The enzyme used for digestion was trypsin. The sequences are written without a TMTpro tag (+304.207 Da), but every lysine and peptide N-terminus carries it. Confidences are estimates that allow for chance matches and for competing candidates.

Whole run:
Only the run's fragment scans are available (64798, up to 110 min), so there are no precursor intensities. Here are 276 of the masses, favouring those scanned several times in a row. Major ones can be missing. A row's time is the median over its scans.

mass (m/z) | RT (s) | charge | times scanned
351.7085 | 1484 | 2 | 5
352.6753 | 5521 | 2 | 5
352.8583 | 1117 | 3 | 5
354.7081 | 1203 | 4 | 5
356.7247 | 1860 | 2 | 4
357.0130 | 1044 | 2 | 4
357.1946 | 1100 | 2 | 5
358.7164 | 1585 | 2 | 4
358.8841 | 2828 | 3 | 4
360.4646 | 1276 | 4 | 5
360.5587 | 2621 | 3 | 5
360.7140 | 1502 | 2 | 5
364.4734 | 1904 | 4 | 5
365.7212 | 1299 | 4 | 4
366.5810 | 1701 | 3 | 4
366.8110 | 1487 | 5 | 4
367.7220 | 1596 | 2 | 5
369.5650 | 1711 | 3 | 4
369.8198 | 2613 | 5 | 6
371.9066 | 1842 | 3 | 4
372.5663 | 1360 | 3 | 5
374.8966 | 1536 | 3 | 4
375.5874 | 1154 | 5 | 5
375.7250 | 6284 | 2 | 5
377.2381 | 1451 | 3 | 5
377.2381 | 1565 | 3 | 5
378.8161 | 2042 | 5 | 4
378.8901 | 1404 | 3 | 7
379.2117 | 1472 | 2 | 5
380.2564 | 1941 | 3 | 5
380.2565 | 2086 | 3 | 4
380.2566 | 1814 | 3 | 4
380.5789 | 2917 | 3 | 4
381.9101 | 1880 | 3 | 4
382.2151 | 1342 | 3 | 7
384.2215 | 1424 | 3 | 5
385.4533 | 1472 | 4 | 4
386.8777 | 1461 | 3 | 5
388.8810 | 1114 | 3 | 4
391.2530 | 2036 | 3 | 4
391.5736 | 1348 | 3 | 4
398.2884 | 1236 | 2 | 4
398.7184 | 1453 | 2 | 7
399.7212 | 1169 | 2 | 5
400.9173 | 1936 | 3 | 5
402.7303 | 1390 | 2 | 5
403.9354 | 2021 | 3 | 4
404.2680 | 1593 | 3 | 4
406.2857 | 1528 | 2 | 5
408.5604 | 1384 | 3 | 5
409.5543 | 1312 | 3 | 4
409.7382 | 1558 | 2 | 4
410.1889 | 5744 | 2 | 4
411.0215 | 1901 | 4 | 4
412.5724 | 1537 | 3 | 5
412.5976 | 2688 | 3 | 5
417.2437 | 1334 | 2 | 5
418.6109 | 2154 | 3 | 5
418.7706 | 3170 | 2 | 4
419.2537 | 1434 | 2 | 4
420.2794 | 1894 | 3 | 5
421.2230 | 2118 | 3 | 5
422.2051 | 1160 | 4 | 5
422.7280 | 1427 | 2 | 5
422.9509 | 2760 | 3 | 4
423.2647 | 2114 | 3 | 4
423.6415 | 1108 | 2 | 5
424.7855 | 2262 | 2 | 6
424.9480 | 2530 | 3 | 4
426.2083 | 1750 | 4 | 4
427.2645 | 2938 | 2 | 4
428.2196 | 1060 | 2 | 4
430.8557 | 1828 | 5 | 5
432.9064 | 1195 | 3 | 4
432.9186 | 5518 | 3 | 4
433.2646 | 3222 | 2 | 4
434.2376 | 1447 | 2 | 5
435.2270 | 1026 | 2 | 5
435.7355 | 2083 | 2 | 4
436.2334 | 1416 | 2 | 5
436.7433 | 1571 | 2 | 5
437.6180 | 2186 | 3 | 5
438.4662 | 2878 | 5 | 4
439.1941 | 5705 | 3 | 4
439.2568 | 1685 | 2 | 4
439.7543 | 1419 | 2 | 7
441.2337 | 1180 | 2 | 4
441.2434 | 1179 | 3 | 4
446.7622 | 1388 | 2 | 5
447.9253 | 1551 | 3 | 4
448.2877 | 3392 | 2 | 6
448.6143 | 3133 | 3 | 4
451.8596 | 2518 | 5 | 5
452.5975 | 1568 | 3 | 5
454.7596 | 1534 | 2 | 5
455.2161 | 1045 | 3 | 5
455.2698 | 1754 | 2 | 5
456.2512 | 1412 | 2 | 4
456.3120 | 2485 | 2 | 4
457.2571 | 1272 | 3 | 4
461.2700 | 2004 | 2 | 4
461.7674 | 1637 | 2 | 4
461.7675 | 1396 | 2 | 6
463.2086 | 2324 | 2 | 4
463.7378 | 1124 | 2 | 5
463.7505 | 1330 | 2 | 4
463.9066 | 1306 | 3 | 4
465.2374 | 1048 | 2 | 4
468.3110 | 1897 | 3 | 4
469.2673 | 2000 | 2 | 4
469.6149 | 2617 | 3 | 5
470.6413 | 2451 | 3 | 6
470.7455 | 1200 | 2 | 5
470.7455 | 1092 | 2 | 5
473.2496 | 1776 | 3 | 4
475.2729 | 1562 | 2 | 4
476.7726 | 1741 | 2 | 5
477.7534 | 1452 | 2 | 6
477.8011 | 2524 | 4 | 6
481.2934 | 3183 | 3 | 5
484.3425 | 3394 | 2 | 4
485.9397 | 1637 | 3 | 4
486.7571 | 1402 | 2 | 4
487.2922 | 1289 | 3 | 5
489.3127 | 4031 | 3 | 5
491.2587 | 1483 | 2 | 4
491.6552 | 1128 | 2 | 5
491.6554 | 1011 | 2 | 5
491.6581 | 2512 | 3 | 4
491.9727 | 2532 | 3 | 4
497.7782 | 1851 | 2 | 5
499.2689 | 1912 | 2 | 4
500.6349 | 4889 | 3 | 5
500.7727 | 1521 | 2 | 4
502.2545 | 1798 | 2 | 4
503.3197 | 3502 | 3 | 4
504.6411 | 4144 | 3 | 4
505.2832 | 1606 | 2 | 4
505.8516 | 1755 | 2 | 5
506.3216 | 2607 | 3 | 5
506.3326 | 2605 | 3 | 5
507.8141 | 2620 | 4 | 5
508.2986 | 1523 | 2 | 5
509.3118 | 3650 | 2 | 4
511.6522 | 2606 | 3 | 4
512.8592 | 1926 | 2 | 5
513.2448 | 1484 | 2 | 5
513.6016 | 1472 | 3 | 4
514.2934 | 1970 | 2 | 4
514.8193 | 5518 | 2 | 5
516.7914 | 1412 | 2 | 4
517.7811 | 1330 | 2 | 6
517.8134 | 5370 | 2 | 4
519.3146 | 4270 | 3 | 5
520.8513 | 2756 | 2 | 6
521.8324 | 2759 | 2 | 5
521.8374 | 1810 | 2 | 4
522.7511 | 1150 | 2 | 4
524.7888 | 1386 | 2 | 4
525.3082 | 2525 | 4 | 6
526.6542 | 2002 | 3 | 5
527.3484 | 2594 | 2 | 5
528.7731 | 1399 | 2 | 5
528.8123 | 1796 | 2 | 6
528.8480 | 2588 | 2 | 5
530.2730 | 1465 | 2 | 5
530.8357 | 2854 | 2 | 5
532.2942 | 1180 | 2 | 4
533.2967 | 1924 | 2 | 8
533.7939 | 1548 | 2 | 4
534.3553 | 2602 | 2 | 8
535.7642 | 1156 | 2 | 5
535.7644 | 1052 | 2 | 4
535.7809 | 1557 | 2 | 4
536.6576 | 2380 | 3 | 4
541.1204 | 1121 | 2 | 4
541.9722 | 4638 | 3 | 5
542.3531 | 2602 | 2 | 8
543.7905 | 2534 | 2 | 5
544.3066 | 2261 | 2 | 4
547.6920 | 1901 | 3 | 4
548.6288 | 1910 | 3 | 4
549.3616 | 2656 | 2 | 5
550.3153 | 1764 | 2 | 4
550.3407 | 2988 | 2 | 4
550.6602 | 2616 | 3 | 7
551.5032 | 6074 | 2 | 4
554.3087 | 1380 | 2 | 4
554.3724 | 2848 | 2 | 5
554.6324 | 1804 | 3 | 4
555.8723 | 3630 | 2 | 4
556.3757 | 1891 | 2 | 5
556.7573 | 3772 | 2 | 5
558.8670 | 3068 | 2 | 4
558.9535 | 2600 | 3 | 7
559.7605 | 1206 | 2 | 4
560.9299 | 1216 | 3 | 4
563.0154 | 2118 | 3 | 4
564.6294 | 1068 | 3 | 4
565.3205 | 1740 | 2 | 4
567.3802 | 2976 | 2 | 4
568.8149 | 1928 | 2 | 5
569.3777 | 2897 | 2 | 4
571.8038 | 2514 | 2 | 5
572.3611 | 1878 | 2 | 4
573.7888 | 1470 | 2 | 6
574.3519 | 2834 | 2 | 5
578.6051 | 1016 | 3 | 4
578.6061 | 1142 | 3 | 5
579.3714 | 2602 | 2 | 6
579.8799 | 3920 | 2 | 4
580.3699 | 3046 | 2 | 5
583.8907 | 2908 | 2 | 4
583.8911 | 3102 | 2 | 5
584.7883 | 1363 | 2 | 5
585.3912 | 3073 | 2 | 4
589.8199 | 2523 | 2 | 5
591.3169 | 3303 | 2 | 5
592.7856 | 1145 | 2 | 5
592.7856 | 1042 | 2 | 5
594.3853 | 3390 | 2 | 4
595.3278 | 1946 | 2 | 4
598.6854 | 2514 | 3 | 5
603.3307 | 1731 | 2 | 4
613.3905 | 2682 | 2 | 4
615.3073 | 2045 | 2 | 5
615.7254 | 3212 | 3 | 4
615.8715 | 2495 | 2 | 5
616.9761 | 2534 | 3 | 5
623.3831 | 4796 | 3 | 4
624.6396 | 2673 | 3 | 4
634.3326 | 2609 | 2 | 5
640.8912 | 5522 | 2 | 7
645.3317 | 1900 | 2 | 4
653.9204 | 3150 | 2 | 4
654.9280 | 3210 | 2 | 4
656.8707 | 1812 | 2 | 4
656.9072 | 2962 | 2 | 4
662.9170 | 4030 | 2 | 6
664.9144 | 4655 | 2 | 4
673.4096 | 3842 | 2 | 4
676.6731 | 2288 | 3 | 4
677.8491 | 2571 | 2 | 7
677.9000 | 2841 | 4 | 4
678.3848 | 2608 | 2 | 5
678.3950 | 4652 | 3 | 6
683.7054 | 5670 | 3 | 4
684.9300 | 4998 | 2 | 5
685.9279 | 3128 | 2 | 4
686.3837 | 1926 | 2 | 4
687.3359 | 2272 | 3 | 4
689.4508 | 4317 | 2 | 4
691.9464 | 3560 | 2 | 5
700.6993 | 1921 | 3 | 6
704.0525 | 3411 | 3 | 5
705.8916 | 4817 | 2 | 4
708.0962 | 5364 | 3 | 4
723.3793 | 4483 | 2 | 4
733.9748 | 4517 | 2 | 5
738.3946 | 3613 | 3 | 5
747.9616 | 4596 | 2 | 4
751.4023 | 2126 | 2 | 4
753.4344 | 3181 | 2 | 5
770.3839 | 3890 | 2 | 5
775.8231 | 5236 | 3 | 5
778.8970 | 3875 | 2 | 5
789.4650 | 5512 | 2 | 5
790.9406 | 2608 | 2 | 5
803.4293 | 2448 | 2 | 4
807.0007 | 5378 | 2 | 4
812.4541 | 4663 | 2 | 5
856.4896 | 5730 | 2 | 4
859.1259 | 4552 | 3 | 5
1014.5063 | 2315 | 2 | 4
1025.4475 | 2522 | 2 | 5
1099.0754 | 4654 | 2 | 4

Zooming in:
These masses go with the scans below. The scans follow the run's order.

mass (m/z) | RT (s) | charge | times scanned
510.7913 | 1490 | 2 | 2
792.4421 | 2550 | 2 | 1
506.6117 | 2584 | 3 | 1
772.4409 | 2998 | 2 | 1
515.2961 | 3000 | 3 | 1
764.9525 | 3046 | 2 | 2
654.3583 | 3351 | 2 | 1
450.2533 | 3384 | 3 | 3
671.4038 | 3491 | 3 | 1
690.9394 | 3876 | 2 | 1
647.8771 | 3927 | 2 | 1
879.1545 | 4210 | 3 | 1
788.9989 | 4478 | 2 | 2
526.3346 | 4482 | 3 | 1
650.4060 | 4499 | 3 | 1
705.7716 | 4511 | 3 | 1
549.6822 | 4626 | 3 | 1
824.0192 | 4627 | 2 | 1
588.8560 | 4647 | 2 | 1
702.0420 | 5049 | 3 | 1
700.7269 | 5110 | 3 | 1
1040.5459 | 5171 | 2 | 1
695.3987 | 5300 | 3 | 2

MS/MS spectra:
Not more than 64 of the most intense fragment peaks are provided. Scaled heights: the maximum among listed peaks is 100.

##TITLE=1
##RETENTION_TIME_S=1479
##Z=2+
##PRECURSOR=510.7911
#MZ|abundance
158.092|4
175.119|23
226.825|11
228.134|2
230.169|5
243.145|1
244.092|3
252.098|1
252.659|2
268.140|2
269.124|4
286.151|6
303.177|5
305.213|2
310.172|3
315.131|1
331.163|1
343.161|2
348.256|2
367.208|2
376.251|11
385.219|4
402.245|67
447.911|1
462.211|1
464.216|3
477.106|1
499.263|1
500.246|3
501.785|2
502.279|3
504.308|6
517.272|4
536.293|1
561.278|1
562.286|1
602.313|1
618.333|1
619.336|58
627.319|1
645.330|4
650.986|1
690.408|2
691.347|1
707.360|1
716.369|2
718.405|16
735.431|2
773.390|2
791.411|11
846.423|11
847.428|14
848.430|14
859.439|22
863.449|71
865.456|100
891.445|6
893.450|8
Likeliest peptide: AQDVAGR, 95%
Explained peaks:
402.245,y(4)+
619.336,b(3)+
175.119,y(1)+
718.405,b(4)+
376.251,b(1)+
504.308,b(2)+
286.151,y(3)-NH3+
303.177,y(3)+
385.219,y(4)-NH3+
517.272,y(5)+
158.092,y(1)-NH3+
645.330,y(6)+
500.246,y(5)-NH3+
502.279,precursor-NH3++
244.092,internal-QD
343.161,internal-QDV
228.134,internal-VAG
501.785,precursor-H2O++
348.256,a(1)+
305.213,tag ion
690.408,a(4)+
602.313,b(3)-NH3+
499.263,y(5)-H2O+
627.319,y(6)-H2O+

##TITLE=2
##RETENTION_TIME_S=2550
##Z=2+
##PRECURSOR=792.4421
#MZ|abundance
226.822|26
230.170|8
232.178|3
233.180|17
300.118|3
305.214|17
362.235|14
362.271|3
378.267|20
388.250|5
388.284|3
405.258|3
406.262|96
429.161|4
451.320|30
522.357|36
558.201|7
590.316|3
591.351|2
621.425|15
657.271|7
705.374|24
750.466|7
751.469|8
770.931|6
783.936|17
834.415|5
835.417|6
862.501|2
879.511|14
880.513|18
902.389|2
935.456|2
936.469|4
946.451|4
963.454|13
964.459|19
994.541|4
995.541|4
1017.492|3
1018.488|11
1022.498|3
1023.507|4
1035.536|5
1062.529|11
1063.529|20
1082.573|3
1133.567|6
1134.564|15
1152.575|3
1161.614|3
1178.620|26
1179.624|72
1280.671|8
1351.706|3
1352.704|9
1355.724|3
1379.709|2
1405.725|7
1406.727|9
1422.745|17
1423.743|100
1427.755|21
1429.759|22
Likeliest peptide: TPSDEEVAK, 99%
Explained peaks:
406.262,b(1)+
522.357,y(2)+
451.320,y(1)+
1178.620,y(8)+
705.374,b(4)+
378.267,a(1)+
783.936,precursor-NH3++
305.214,tag ion
621.425,y(3)+
879.511,y(5)+
963.454,b(6)+
1062.529,b(7)+
558.201,internal-PSDEE
750.466,y(4)+
657.271,internal-PSDEEV
835.417,b(5)+ M+1
1133.567,b(8)+
834.415,b(5)+
995.541,y(6)+ M+1
994.541,y(6)+
429.161,internal-PSDE
300.118,internal-PSD

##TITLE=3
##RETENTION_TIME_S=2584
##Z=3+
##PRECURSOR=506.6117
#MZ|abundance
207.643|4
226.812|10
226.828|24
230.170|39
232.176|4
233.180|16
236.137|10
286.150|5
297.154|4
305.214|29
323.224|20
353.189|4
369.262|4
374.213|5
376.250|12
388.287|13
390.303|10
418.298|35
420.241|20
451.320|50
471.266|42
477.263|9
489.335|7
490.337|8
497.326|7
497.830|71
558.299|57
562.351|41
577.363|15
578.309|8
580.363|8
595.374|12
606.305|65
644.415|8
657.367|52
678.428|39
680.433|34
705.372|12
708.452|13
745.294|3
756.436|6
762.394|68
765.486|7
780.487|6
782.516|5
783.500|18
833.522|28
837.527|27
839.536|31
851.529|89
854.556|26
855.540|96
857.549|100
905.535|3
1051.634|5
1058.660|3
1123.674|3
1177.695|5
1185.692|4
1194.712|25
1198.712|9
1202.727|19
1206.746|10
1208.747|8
Likeliest peptide: N(deam)GEVGVVSPAQR, 99%
Explained peaks:
762.394,b(5)+
606.305,b(3)+
558.299,y(5)+
657.367,y(6)+
471.266,y(4)+
305.214,tag ion
420.241,b(1)+
705.372,b(4)+
236.137,y(4)++
477.263,b(2)+
578.309,a(3)+
756.436,y(7)+
374.213,y(3)+
286.150,y(2)-NH3+
297.154,internal-PAQ

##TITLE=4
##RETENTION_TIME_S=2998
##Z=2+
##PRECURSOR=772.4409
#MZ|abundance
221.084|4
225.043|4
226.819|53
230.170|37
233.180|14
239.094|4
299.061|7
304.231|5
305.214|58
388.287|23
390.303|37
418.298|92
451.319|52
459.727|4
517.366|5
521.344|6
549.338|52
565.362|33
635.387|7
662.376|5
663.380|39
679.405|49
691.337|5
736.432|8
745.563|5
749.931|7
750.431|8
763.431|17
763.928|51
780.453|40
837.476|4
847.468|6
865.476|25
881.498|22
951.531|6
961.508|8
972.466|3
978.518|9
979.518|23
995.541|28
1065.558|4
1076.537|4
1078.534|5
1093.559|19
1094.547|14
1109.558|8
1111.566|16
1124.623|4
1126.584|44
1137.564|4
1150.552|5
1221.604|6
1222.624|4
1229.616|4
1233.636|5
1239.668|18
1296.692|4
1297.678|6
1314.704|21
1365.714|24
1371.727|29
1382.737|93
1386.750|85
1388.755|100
Likeliest peptide: LMNTTNNK, 99%
Explained peaks:
418.298,b(1)+
305.214,tag ion
451.319,y(1)+
549.338,b(2)+
763.928,precursor-NH3++
679.405,y(3)+
1126.584,y(7)+
780.453,y(4)+
663.380,b(3)+
390.303,a(1)+
565.362,y(2)+
995.541,y(6)+
865.476,b(5)+
979.518,b(6)+
881.498,y(5)+
1093.559,b(7)+
763.431,precursor-H2O++
978.518,y(6)-NH3+
1109.558,y(7)-NH3+
961.508,b(6)-H2O+
635.387,a(3)+
847.468,b(5)-H2O+
521.344,a(2)+
662.376,y(3)-NH3+
837.476,a(5)+
1076.537,b(7)-NH3+

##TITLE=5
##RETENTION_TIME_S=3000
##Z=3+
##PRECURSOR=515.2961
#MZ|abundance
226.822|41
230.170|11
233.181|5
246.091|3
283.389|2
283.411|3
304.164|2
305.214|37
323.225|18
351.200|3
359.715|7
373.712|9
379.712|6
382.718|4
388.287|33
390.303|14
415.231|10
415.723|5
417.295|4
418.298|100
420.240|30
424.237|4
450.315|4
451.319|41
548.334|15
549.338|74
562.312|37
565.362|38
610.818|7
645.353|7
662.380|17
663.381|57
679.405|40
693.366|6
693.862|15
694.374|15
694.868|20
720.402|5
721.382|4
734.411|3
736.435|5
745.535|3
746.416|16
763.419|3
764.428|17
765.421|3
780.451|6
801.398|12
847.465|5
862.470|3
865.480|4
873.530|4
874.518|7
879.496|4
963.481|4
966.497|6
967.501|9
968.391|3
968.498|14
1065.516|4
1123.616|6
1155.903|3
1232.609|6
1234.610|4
The same neutral mass as scan 4, in a different charge state and at about the same time. The peaks in common include scan 4's b(1)+, b(2)+, b(3)+, b(5)+, y(1)+, y(2)+, y(3)+ and y(4)+.
Likeliest peptide: LMNTTNNK, 99%
Explained peaks:
418.298,b(1)+
549.338,b(2)+
663.381,b(3)+
451.319,y(1)+
679.405,y(3)+
565.362,y(2)+
305.214,tag ion
662.380,y(3)-NH3+
764.428,b(4)+
746.416,b(4)-H2O+
548.334,y(2)-NH3+
390.303,a(1)+
780.451,y(4)+
736.435,a(4)+
847.465,b(5)-H2O+
865.480,b(5)+
246.091,internal-MN
763.419,y(4)-NH3+

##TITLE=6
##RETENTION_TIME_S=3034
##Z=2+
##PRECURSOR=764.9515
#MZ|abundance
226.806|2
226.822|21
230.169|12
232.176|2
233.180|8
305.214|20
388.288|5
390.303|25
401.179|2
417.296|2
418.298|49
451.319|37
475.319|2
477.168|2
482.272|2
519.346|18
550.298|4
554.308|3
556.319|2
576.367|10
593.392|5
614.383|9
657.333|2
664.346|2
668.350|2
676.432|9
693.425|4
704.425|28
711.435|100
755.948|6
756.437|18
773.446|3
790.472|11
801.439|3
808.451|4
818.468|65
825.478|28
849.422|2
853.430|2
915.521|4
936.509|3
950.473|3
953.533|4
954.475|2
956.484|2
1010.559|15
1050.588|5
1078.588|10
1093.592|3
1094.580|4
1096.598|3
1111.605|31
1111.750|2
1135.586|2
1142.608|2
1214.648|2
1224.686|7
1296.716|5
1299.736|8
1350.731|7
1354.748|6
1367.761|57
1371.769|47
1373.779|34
Likeliest peptide: ITGQNPYK, 99%
Explained peaks:
711.435,y(3)+
818.468,b(5)+
418.298,b(1)+
451.319,y(1)+
1111.605,y(7)+
704.425,b(4)+
825.478,y(4)+
390.303,a(1)+
305.214,tag ion
756.437,precursor-NH3++
519.346,b(2)+
1010.559,y(6)+
790.472,a(5)+
576.367,b(3)+
1078.588,b(7)+
676.432,a(4)+
614.383,y(2)+
755.948,precursor-H2O++
1050.588,a(7)+
953.533,y(5)+
915.521,b(6)+
693.425,y(3)-H2O+
808.451,y(4)-NH3+
1094.580,y(7)-NH3+
936.509,y(5)-NH3+
1093.592,y(7)-H2O+
801.439,b(5)-NH3+
401.179,internal-TGQN

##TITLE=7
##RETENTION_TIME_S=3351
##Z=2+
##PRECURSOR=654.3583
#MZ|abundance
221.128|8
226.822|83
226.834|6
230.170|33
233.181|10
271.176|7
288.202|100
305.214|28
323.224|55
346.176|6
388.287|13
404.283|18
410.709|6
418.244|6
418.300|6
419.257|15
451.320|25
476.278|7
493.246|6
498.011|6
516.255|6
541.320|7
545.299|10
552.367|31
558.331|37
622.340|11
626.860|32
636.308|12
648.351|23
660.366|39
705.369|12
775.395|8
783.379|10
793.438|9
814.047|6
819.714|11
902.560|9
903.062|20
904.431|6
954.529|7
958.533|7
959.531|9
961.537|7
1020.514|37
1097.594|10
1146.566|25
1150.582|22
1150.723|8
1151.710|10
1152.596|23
Likeliest peptide: VEDGLSDIR, 75%
Explained peaks:
288.202,y(2)+
660.366,y(6)+
1020.514,b(7)+
305.214,tag ion
648.351,b(3)+
404.283,b(1)+
705.369,b(4)+
775.395,y(7)+
271.176,y(2)-NH3+
904.431,y(8)+

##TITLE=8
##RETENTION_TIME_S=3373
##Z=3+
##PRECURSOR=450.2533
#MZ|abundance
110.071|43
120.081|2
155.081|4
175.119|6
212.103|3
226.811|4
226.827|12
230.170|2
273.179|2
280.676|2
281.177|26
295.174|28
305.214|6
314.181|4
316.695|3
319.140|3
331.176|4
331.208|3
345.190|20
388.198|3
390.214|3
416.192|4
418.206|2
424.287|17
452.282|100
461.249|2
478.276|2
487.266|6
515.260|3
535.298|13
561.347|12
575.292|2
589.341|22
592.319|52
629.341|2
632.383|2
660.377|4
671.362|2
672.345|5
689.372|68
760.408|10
Likeliest peptide: FHAPGGFGVR, 99%
Explained peaks:
452.282,b(1)+
689.372,y(7)+
592.319,y(6)+
110.071,imm. H
295.174,b(2)++
589.341,b(2)+
345.190,y(7)++
424.287,a(1)+
535.298,y(5)+
561.347,a(2)+
760.408,y(8)+
305.214,tag ion
175.119,y(1)+
672.345,y(7)-NH3+
314.181,y(3)-NH3+
660.377,b(3)+
416.192,internal-PGGFG
155.081,internal-PG
515.260,internal-PGGFGV
212.103,internal-PGG
331.208,y(3)+
319.140,internal-GGFG
632.383,a(3)+
478.276,y(4)+
461.249,y(4)-NH3+
575.292,y(6)-NH3+
120.081,imm. F

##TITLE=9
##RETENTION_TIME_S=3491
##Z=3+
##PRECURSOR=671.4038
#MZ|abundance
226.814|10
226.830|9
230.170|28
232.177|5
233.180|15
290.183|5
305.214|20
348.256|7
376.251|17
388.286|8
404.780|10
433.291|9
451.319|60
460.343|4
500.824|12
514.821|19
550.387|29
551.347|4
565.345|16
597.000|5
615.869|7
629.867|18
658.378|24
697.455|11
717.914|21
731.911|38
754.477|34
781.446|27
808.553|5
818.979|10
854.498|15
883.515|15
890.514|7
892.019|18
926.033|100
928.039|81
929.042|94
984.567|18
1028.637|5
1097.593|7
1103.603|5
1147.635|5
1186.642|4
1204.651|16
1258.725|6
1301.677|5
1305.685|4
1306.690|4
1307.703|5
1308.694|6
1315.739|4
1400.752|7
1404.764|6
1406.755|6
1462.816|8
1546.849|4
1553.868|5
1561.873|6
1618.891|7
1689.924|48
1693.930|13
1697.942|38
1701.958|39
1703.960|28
Likeliest peptide: AKGYTEGFVK, 99%
Explained peaks:
451.319,y(1)+
731.911,b(8)++
754.477,y(4)+
550.387,y(2)+
781.446,b(9)++
658.378,b(7)++
305.214,tag ion
514.821,b(4)++
629.867,b(6)++
984.567,y(6)+
376.251,b(1)+
1204.651,y(8)+
565.345,b(5)++
883.515,y(5)+
697.455,y(3)+
404.780,b(2)++
818.979,y(9)++
433.291,b(3)++
1462.816,b(8)+
348.256,a(1)+
1561.873,b(9)+
1258.725,b(6)+
808.553,b(2)+
1028.637,b(4)+
1147.635,y(7)+
1186.642,y(8)-H2O+
1315.739,b(7)+

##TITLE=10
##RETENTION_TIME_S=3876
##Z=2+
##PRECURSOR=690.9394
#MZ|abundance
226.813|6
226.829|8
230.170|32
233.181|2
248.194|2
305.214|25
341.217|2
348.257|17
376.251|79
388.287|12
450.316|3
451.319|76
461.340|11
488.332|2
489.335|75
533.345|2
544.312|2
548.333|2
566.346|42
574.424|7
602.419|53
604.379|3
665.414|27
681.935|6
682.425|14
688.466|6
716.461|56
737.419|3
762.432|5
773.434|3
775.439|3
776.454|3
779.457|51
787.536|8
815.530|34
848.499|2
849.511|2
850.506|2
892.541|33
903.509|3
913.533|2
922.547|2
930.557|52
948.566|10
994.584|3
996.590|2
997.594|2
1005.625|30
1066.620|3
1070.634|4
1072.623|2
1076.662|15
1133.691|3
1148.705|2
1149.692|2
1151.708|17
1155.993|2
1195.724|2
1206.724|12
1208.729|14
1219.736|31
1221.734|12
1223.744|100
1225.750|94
Likeliest peptide: ALLNVDK, 99%
Explained peaks:
376.251,b(1)+
451.319,y(1)+
489.335,b(2)+
716.461,b(4)+
602.419,b(3)+
930.557,b(6)+
779.457,y(4)+
566.346,y(2)+
815.530,b(5)+
892.541,y(5)+
1005.625,y(6)+
665.414,y(3)+
305.214,tag ion
348.257,a(1)+
682.425,precursor-NH3++
461.340,a(2)+
787.536,a(5)+
574.424,a(3)+
681.935,precursor-H2O++
688.466,a(4)+
762.432,y(4)-NH3+
913.533,b(6)-NH3+
341.217,internal-LLN
548.333,y(2)-H2O+

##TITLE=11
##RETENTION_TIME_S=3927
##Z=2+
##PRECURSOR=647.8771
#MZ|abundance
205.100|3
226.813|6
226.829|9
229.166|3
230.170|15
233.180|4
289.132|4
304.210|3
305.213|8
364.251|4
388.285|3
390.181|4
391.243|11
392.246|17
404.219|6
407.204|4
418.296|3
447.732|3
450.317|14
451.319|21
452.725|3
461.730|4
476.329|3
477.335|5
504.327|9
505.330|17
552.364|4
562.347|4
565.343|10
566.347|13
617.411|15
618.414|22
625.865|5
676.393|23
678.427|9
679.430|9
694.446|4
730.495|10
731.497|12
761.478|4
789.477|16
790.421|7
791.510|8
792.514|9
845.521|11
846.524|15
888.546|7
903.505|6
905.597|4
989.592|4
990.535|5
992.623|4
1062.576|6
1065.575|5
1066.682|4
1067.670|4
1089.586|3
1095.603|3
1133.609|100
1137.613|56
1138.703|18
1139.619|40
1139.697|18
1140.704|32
Likeliest peptide: SLGNIVTMR, 99%
Explained peaks:
676.393,b(4)+
505.330,b(2)+
392.246,b(1)+
789.477,b(5)+
305.213,tag ion
888.546,b(6)+
790.421,y(7)+
903.505,y(8)+
477.335,a(2)+
989.592,b(7)+
289.132,y(2)-NH3+
390.181,y(3)-NH3+
407.204,y(3)+
364.251,a(1)+
562.347,b(3)+
761.478,a(5)+

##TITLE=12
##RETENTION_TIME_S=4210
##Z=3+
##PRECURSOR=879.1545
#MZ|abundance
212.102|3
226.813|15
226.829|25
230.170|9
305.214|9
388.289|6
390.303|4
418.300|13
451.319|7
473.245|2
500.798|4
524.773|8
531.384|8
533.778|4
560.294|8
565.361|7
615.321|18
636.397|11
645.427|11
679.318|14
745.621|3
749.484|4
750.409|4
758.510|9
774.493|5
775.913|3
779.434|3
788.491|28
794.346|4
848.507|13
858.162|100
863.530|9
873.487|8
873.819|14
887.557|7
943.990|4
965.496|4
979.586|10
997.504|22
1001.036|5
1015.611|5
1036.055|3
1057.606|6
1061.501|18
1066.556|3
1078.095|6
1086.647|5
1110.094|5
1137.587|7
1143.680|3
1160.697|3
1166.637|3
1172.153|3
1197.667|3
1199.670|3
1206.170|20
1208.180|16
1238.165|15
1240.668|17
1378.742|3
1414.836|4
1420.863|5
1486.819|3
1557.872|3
Likeliest peptide: SLMNSQTALQTVGHNIANK, 90%
Explained peaks:
873.819,precursor-NH3+++ M+1
636.397,y(3)+
863.530,y(5)+
305.214,tag ion
873.487,precursor-NH3+++
1137.587,b(8)+
451.319,y(1)+
565.361,y(2)+
1057.606,y(7)+
943.990,b(15)++
749.484,y(4)+
500.798,y(6)++
750.409,b(4)+
965.496,b(6)+
1066.556,b(7)+
1036.055,b(17)++
1378.742,b(10)+

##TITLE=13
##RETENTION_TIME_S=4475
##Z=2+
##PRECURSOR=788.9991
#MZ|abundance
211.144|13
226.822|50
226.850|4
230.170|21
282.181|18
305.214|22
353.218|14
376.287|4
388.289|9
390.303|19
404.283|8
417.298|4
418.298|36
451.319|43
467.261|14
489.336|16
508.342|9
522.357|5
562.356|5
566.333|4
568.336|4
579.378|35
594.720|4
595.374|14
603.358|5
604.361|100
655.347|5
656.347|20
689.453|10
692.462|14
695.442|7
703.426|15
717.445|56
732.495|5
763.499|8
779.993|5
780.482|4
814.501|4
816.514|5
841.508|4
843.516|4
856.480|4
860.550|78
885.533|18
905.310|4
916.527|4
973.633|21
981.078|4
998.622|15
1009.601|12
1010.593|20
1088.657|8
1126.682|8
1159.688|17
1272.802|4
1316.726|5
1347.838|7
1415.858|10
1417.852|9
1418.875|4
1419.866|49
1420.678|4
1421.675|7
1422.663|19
Likeliest peptide: LADLPAIQK, 99%
Explained peaks:
604.361,b(3)+
860.550,y(5)+
717.445,b(4)+
451.319,y(1)+
418.298,b(1)+
579.378,y(2)+
305.214,tag ion
973.633,y(6)+
390.303,a(1)+
282.181,internal-LPA
885.533,b(6)+
1159.688,y(8)+
489.336,b(2)+
998.622,b(7)+
692.462,y(3)+
211.144,internal-LP
689.453,a(4)+
1088.657,y(7)+
763.499,y(4)+
1126.682,b(8)+
779.993,precursor-H2O++
562.356,y(2)-NH3+
780.482,precursor-NH3++
814.501,b(5)+

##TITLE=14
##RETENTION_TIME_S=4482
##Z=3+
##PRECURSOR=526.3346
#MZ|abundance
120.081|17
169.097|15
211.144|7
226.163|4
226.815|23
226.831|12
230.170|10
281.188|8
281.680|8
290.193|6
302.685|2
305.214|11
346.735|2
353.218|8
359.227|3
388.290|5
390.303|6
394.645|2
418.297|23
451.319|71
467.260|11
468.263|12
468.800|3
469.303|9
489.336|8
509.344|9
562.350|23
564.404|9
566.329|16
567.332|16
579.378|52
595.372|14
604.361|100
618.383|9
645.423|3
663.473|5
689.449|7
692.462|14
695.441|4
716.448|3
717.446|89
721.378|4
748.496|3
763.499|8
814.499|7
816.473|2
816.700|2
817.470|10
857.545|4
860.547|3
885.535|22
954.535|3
The same neutral mass as scan 13, in a different charge state and at about the same time. Recurring here: scan 13's b(4)+, b(5)+, b(6)+, y(1)+, y(2)+, y(3)+, y(4)+ and y(5)+.
Likeliest peptide: LADLPAIQK, 99%
Explained peaks:
604.361,b(3)+
717.446,b(4)+
451.319,y(1)+
579.378,y(2)+
418.297,b(1)+
562.350,y(2)-NH3+
885.535,b(6)+
169.097,internal-PA
692.462,y(3)+
305.214,tag ion
281.680,y(2)-NH3++
489.336,b(2)+
763.499,y(4)+
211.144,internal-LP
814.499,b(5)+
689.449,a(4)+
290.193,y(2)++
390.303,a(1)+
226.163,y(1)++
857.545,a(6)+
860.547,y(5)+
346.735,y(3)++

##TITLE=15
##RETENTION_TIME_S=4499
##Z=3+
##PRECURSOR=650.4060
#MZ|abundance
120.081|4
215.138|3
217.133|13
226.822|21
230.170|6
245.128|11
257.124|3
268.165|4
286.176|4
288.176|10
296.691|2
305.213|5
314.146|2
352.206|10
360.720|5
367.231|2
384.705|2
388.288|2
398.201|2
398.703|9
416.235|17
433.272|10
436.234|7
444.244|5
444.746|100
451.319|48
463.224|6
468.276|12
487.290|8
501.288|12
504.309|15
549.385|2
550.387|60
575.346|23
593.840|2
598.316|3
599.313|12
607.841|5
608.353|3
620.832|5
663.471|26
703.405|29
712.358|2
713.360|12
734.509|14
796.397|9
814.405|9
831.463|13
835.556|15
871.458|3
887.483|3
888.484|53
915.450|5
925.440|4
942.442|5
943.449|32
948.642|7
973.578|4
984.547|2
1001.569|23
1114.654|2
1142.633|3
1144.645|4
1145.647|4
Likeliest peptide: QAAQQGIITAIVK, 99%
Explained peaks:
550.387,y(2)+
888.484,b(6)+
451.319,y(1)+
703.405,b(4)+
663.471,y(3)+
1001.569,b(7)+
575.346,b(3)+
835.556,y(5)+
504.309,b(2)+
734.509,y(4)+
831.463,b(5)+
433.272,b(1)+
948.642,y(6)+
305.213,tag ion
268.165,internal-ITA-H2O
286.176,internal-ITA
973.578,a(7)+
871.458,b(6)-NH3+
215.138,internal-IT
257.124,internal-QQ
984.547,b(7)-NH3+
314.146,internal-QQG
1114.654,b(8)+

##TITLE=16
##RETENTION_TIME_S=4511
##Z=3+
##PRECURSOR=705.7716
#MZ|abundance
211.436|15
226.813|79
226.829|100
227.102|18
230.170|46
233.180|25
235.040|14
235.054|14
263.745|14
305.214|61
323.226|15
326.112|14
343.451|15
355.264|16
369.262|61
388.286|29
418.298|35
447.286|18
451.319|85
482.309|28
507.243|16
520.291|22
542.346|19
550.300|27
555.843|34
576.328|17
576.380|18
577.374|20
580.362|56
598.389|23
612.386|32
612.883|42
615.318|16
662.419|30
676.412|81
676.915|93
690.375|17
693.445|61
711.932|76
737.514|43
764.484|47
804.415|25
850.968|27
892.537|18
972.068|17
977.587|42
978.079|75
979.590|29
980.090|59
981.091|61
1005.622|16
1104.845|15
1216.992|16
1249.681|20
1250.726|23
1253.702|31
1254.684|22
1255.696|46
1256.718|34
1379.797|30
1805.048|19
Likeliest peptide: KPEFLQAIEK, 99%
Explained peaks:
676.915,b(6)++ M+1
451.319,y(1)+
676.412,b(6)++
711.932,b(7)++
305.214,tag ion
369.262,b(1)++
693.445,y(3)+
580.362,y(2)+
764.484,y(4)+
737.514,b(1)+
612.883,b(5)++ M+1
555.843,b(4)++
612.386,b(5)++
482.309,b(3)++
892.537,y(5)+
1005.622,y(6)+

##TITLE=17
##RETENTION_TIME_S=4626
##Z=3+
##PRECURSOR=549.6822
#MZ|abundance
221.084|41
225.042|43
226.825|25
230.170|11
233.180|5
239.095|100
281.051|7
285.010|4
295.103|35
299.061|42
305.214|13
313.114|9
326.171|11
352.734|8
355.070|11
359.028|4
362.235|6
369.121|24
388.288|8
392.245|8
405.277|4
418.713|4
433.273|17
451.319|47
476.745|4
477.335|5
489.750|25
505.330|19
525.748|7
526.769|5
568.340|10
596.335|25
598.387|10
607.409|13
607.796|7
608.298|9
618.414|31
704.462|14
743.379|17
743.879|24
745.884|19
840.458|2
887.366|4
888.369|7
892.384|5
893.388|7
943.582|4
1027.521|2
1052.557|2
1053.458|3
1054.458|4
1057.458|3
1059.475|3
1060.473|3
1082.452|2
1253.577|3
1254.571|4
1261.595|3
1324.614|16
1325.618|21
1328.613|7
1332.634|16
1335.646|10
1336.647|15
Likeliest peptide: SIIPIDPGVK, 99%
Explained peaks:
451.319,y(1)+
618.414,b(3)+
505.330,b(2)+
704.462,y(4)+
607.409,y(3)+
305.214,tag ion
392.245,b(1)+
352.734,y(4)++
477.335,a(2)+
943.582,b(6)+

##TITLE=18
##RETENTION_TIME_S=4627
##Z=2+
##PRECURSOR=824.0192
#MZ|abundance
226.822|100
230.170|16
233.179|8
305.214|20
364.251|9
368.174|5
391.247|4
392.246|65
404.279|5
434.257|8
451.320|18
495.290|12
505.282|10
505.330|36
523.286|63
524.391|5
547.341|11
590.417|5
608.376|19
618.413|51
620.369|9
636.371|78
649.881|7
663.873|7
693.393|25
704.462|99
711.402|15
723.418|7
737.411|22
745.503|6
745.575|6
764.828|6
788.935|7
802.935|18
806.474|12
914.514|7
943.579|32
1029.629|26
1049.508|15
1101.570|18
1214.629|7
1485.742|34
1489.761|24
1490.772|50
Same neutral mass as scan 17, at another charge and at about the same time. Recurring here: that scan's b(1)+, b(2)+, b(3)+, b(6)+, y(1)+ and y(4)+.
Likeliest peptide: SIIPIDPGVK, 95%
Explained peaks:
704.462,y(4)+
392.246,b(1)+
618.413,b(3)+
505.330,b(2)+
943.579,b(6)+
1029.629,y(7)+
305.214,tag ion
451.320,y(1)+
364.251,a(1)+
590.417,a(3)+

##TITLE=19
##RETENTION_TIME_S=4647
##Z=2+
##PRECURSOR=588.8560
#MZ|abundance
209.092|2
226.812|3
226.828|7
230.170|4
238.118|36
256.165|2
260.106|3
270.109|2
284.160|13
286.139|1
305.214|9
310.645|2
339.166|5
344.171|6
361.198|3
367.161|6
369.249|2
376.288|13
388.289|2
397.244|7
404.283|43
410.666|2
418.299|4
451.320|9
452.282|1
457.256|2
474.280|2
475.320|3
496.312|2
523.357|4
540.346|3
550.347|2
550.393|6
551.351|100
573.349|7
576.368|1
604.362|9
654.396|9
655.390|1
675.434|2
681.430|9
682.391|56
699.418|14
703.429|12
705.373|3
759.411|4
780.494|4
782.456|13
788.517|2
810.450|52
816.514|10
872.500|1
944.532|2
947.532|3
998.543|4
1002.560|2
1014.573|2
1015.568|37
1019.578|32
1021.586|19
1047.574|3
Likeliest peptide: LGEVLWR, 90%
Explained peaks:
703.429,b(4)+
816.514,b(5)+
604.362,b(3)+
305.214,tag ion
573.349,y(4)+
344.171,y(2)-NH3+
759.411,y(6)+
418.299,b(1)+
361.198,y(2)+
475.320,b(2)+
474.280,y(3)+
788.517,a(5)+
675.434,a(4)+
457.256,y(3)-NH3+
576.368,a(3)+

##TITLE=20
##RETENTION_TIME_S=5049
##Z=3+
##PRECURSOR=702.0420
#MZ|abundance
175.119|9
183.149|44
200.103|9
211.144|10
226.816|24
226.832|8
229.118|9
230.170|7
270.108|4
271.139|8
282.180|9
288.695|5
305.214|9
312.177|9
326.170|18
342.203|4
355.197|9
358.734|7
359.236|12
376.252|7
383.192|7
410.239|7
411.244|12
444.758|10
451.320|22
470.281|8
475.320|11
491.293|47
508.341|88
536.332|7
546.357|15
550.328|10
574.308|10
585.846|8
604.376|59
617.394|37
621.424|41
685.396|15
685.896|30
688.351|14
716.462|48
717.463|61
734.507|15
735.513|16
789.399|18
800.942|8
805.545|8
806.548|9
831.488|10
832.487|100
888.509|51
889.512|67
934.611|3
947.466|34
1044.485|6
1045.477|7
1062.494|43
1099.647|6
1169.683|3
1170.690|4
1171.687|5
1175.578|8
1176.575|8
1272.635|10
Likeliest peptide: WILDPLDGTTNYVHR, 99%
Explained peaks:
832.487,b(4)+
717.463,b(3)+
604.376,b(2)+
491.293,b(1)+
1062.494,y(9)+
947.466,y(8)+
326.170,internal-LDP
789.399,y(6)+
688.351,y(5)+
411.244,y(3)+
1272.635,y(11)+
574.308,y(4)+
175.119,y(1)+
312.177,y(2)+
305.214,tag ion
1176.575,y(10)+ M+1
1175.578,y(10)+
383.192,internal-PLDG
1044.485,y(9)-H2O+
342.203,internal-ILD

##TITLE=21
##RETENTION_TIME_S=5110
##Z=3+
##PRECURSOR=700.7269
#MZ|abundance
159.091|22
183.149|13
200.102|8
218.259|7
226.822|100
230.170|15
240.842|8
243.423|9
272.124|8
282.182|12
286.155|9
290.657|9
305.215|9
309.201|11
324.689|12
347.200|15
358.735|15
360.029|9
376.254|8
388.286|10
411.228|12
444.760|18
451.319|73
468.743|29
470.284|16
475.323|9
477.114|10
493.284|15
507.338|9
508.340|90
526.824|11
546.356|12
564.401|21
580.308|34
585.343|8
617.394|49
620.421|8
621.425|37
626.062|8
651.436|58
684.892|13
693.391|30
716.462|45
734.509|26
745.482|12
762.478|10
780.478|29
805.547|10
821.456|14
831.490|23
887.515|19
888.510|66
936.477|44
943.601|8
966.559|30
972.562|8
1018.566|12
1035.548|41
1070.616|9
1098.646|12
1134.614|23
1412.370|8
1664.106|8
Likeliest peptide: M(ox)QLQDVVWESLK, 99%
Explained peaks:
451.319,y(1)+
651.436,y(3)+
936.477,b(5)+
1035.548,b(6)+
580.308,b(2)+
693.391,b(3)+
966.559,y(5)+
780.478,y(4)+
1134.614,b(7)+
159.091,imm. W
564.401,y(2)+
821.456,b(4)+
1070.616,b(7)-CH4SO+
305.215,tag ion

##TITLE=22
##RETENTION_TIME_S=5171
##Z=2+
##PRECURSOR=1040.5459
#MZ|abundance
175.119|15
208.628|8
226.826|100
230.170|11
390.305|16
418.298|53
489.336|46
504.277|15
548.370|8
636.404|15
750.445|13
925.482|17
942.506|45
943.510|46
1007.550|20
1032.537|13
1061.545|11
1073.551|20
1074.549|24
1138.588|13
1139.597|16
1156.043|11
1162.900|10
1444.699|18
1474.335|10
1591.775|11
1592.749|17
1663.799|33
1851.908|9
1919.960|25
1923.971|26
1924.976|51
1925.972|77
Likeliest peptide: LAFNQEMPPLMSIER, 99%
Explained peaks:
418.298,b(1)+
489.336,b(2)+
943.510,y(8)+ M+1
942.506,y(8)+
1074.549,y(9)+ M+1
1073.551,y(9)+
1007.550,b(6)+
1444.699,y(12)+
925.482,y(8)-NH3+
1139.597,b(7)+ M+1
390.305,a(1)+
175.119,y(1)+
504.277,y(4)+
636.404,b(3)+
1138.588,b(7)+
750.445,b(4)+
1591.775,y(13)+

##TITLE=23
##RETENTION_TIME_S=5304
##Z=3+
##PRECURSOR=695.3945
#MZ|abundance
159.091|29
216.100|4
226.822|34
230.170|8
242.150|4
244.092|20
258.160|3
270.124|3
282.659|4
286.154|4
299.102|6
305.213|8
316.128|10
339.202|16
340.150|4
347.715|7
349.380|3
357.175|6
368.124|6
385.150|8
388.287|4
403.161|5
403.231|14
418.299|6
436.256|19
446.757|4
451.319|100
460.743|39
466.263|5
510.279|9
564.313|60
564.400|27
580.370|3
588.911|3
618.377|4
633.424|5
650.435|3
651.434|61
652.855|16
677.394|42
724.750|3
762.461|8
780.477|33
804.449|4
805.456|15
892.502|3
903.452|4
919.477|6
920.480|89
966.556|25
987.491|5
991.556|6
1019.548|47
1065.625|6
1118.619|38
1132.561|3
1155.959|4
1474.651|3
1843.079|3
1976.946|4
Against scan 21, the neutral mass is about 16.00 Da lighter. Shared peaks include that scan's y(1)+, y(2)+, y(3)+, y(4)+ and y(5)+. Moved by the same mass: scan 21's b(2)+ to 564.313, b(3)+ to 677.394, b(4)+ to 805.456, b(5)+ to 920.480, b(6)+ to 1019.548.
Likeliest peptide: MQLQDVVWESLK, 99%
Explained peaks:
451.319,y(1)+
920.480,b(5)+
651.434,y(3)+
564.313,b(2)+
1019.548,b(6)+
677.394,b(3)+
1118.619,b(7)+
780.477,y(4)+
159.091,imm. W
564.400,y(2)+
966.556,y(5)+
244.092,internal-QD
436.256,b(1)+
805.456,b(4)+
316.128,internal-WE
305.213,tag ion
762.461,y(4)-H2O+
385.150,internal-WES-H2O
357.175,internal-LQD
991.556,a(6)+
1065.625,y(6)+
403.161,internal-WES
633.424,y(3)-H2O+
286.154,internal-VW
903.452,b(5)-NH3+
242.150,internal-QL
258.160,internal-VW-CO

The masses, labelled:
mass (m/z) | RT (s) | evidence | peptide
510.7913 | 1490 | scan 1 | AQDVAGR
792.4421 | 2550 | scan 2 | TPSDEEVAK
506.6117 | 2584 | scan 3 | N(deam)GEVGVVSPAQR
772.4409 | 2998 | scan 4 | LMNTTNNK
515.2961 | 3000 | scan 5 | LMNTTNNK
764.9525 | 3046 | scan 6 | ITGQNPYK
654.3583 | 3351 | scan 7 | VEDGLSDIR (uncertain)
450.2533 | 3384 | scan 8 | FHAPGGFGVR
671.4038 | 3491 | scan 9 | AKGYTEGFVK
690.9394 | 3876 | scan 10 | ALLNVDK
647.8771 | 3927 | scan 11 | SLGNIVTMR
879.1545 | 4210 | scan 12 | SLMNSQTALQTVGHNIANK
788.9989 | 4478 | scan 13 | LADLPAIQK
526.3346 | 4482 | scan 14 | LADLPAIQK
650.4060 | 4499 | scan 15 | QAAQQGIITAIVK
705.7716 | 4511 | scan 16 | KPEFLQAIEK
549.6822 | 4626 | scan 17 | SIIPIDPGVK
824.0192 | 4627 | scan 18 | SIIPIDPGVK
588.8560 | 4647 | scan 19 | LGEVLWR
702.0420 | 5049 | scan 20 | WILDPLDGTTNYVHR
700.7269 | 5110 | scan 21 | M(ox)QLQDVVWESLK
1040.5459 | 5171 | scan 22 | LAFNQEMPPLMSIER
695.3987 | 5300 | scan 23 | MQLQDVVWESLK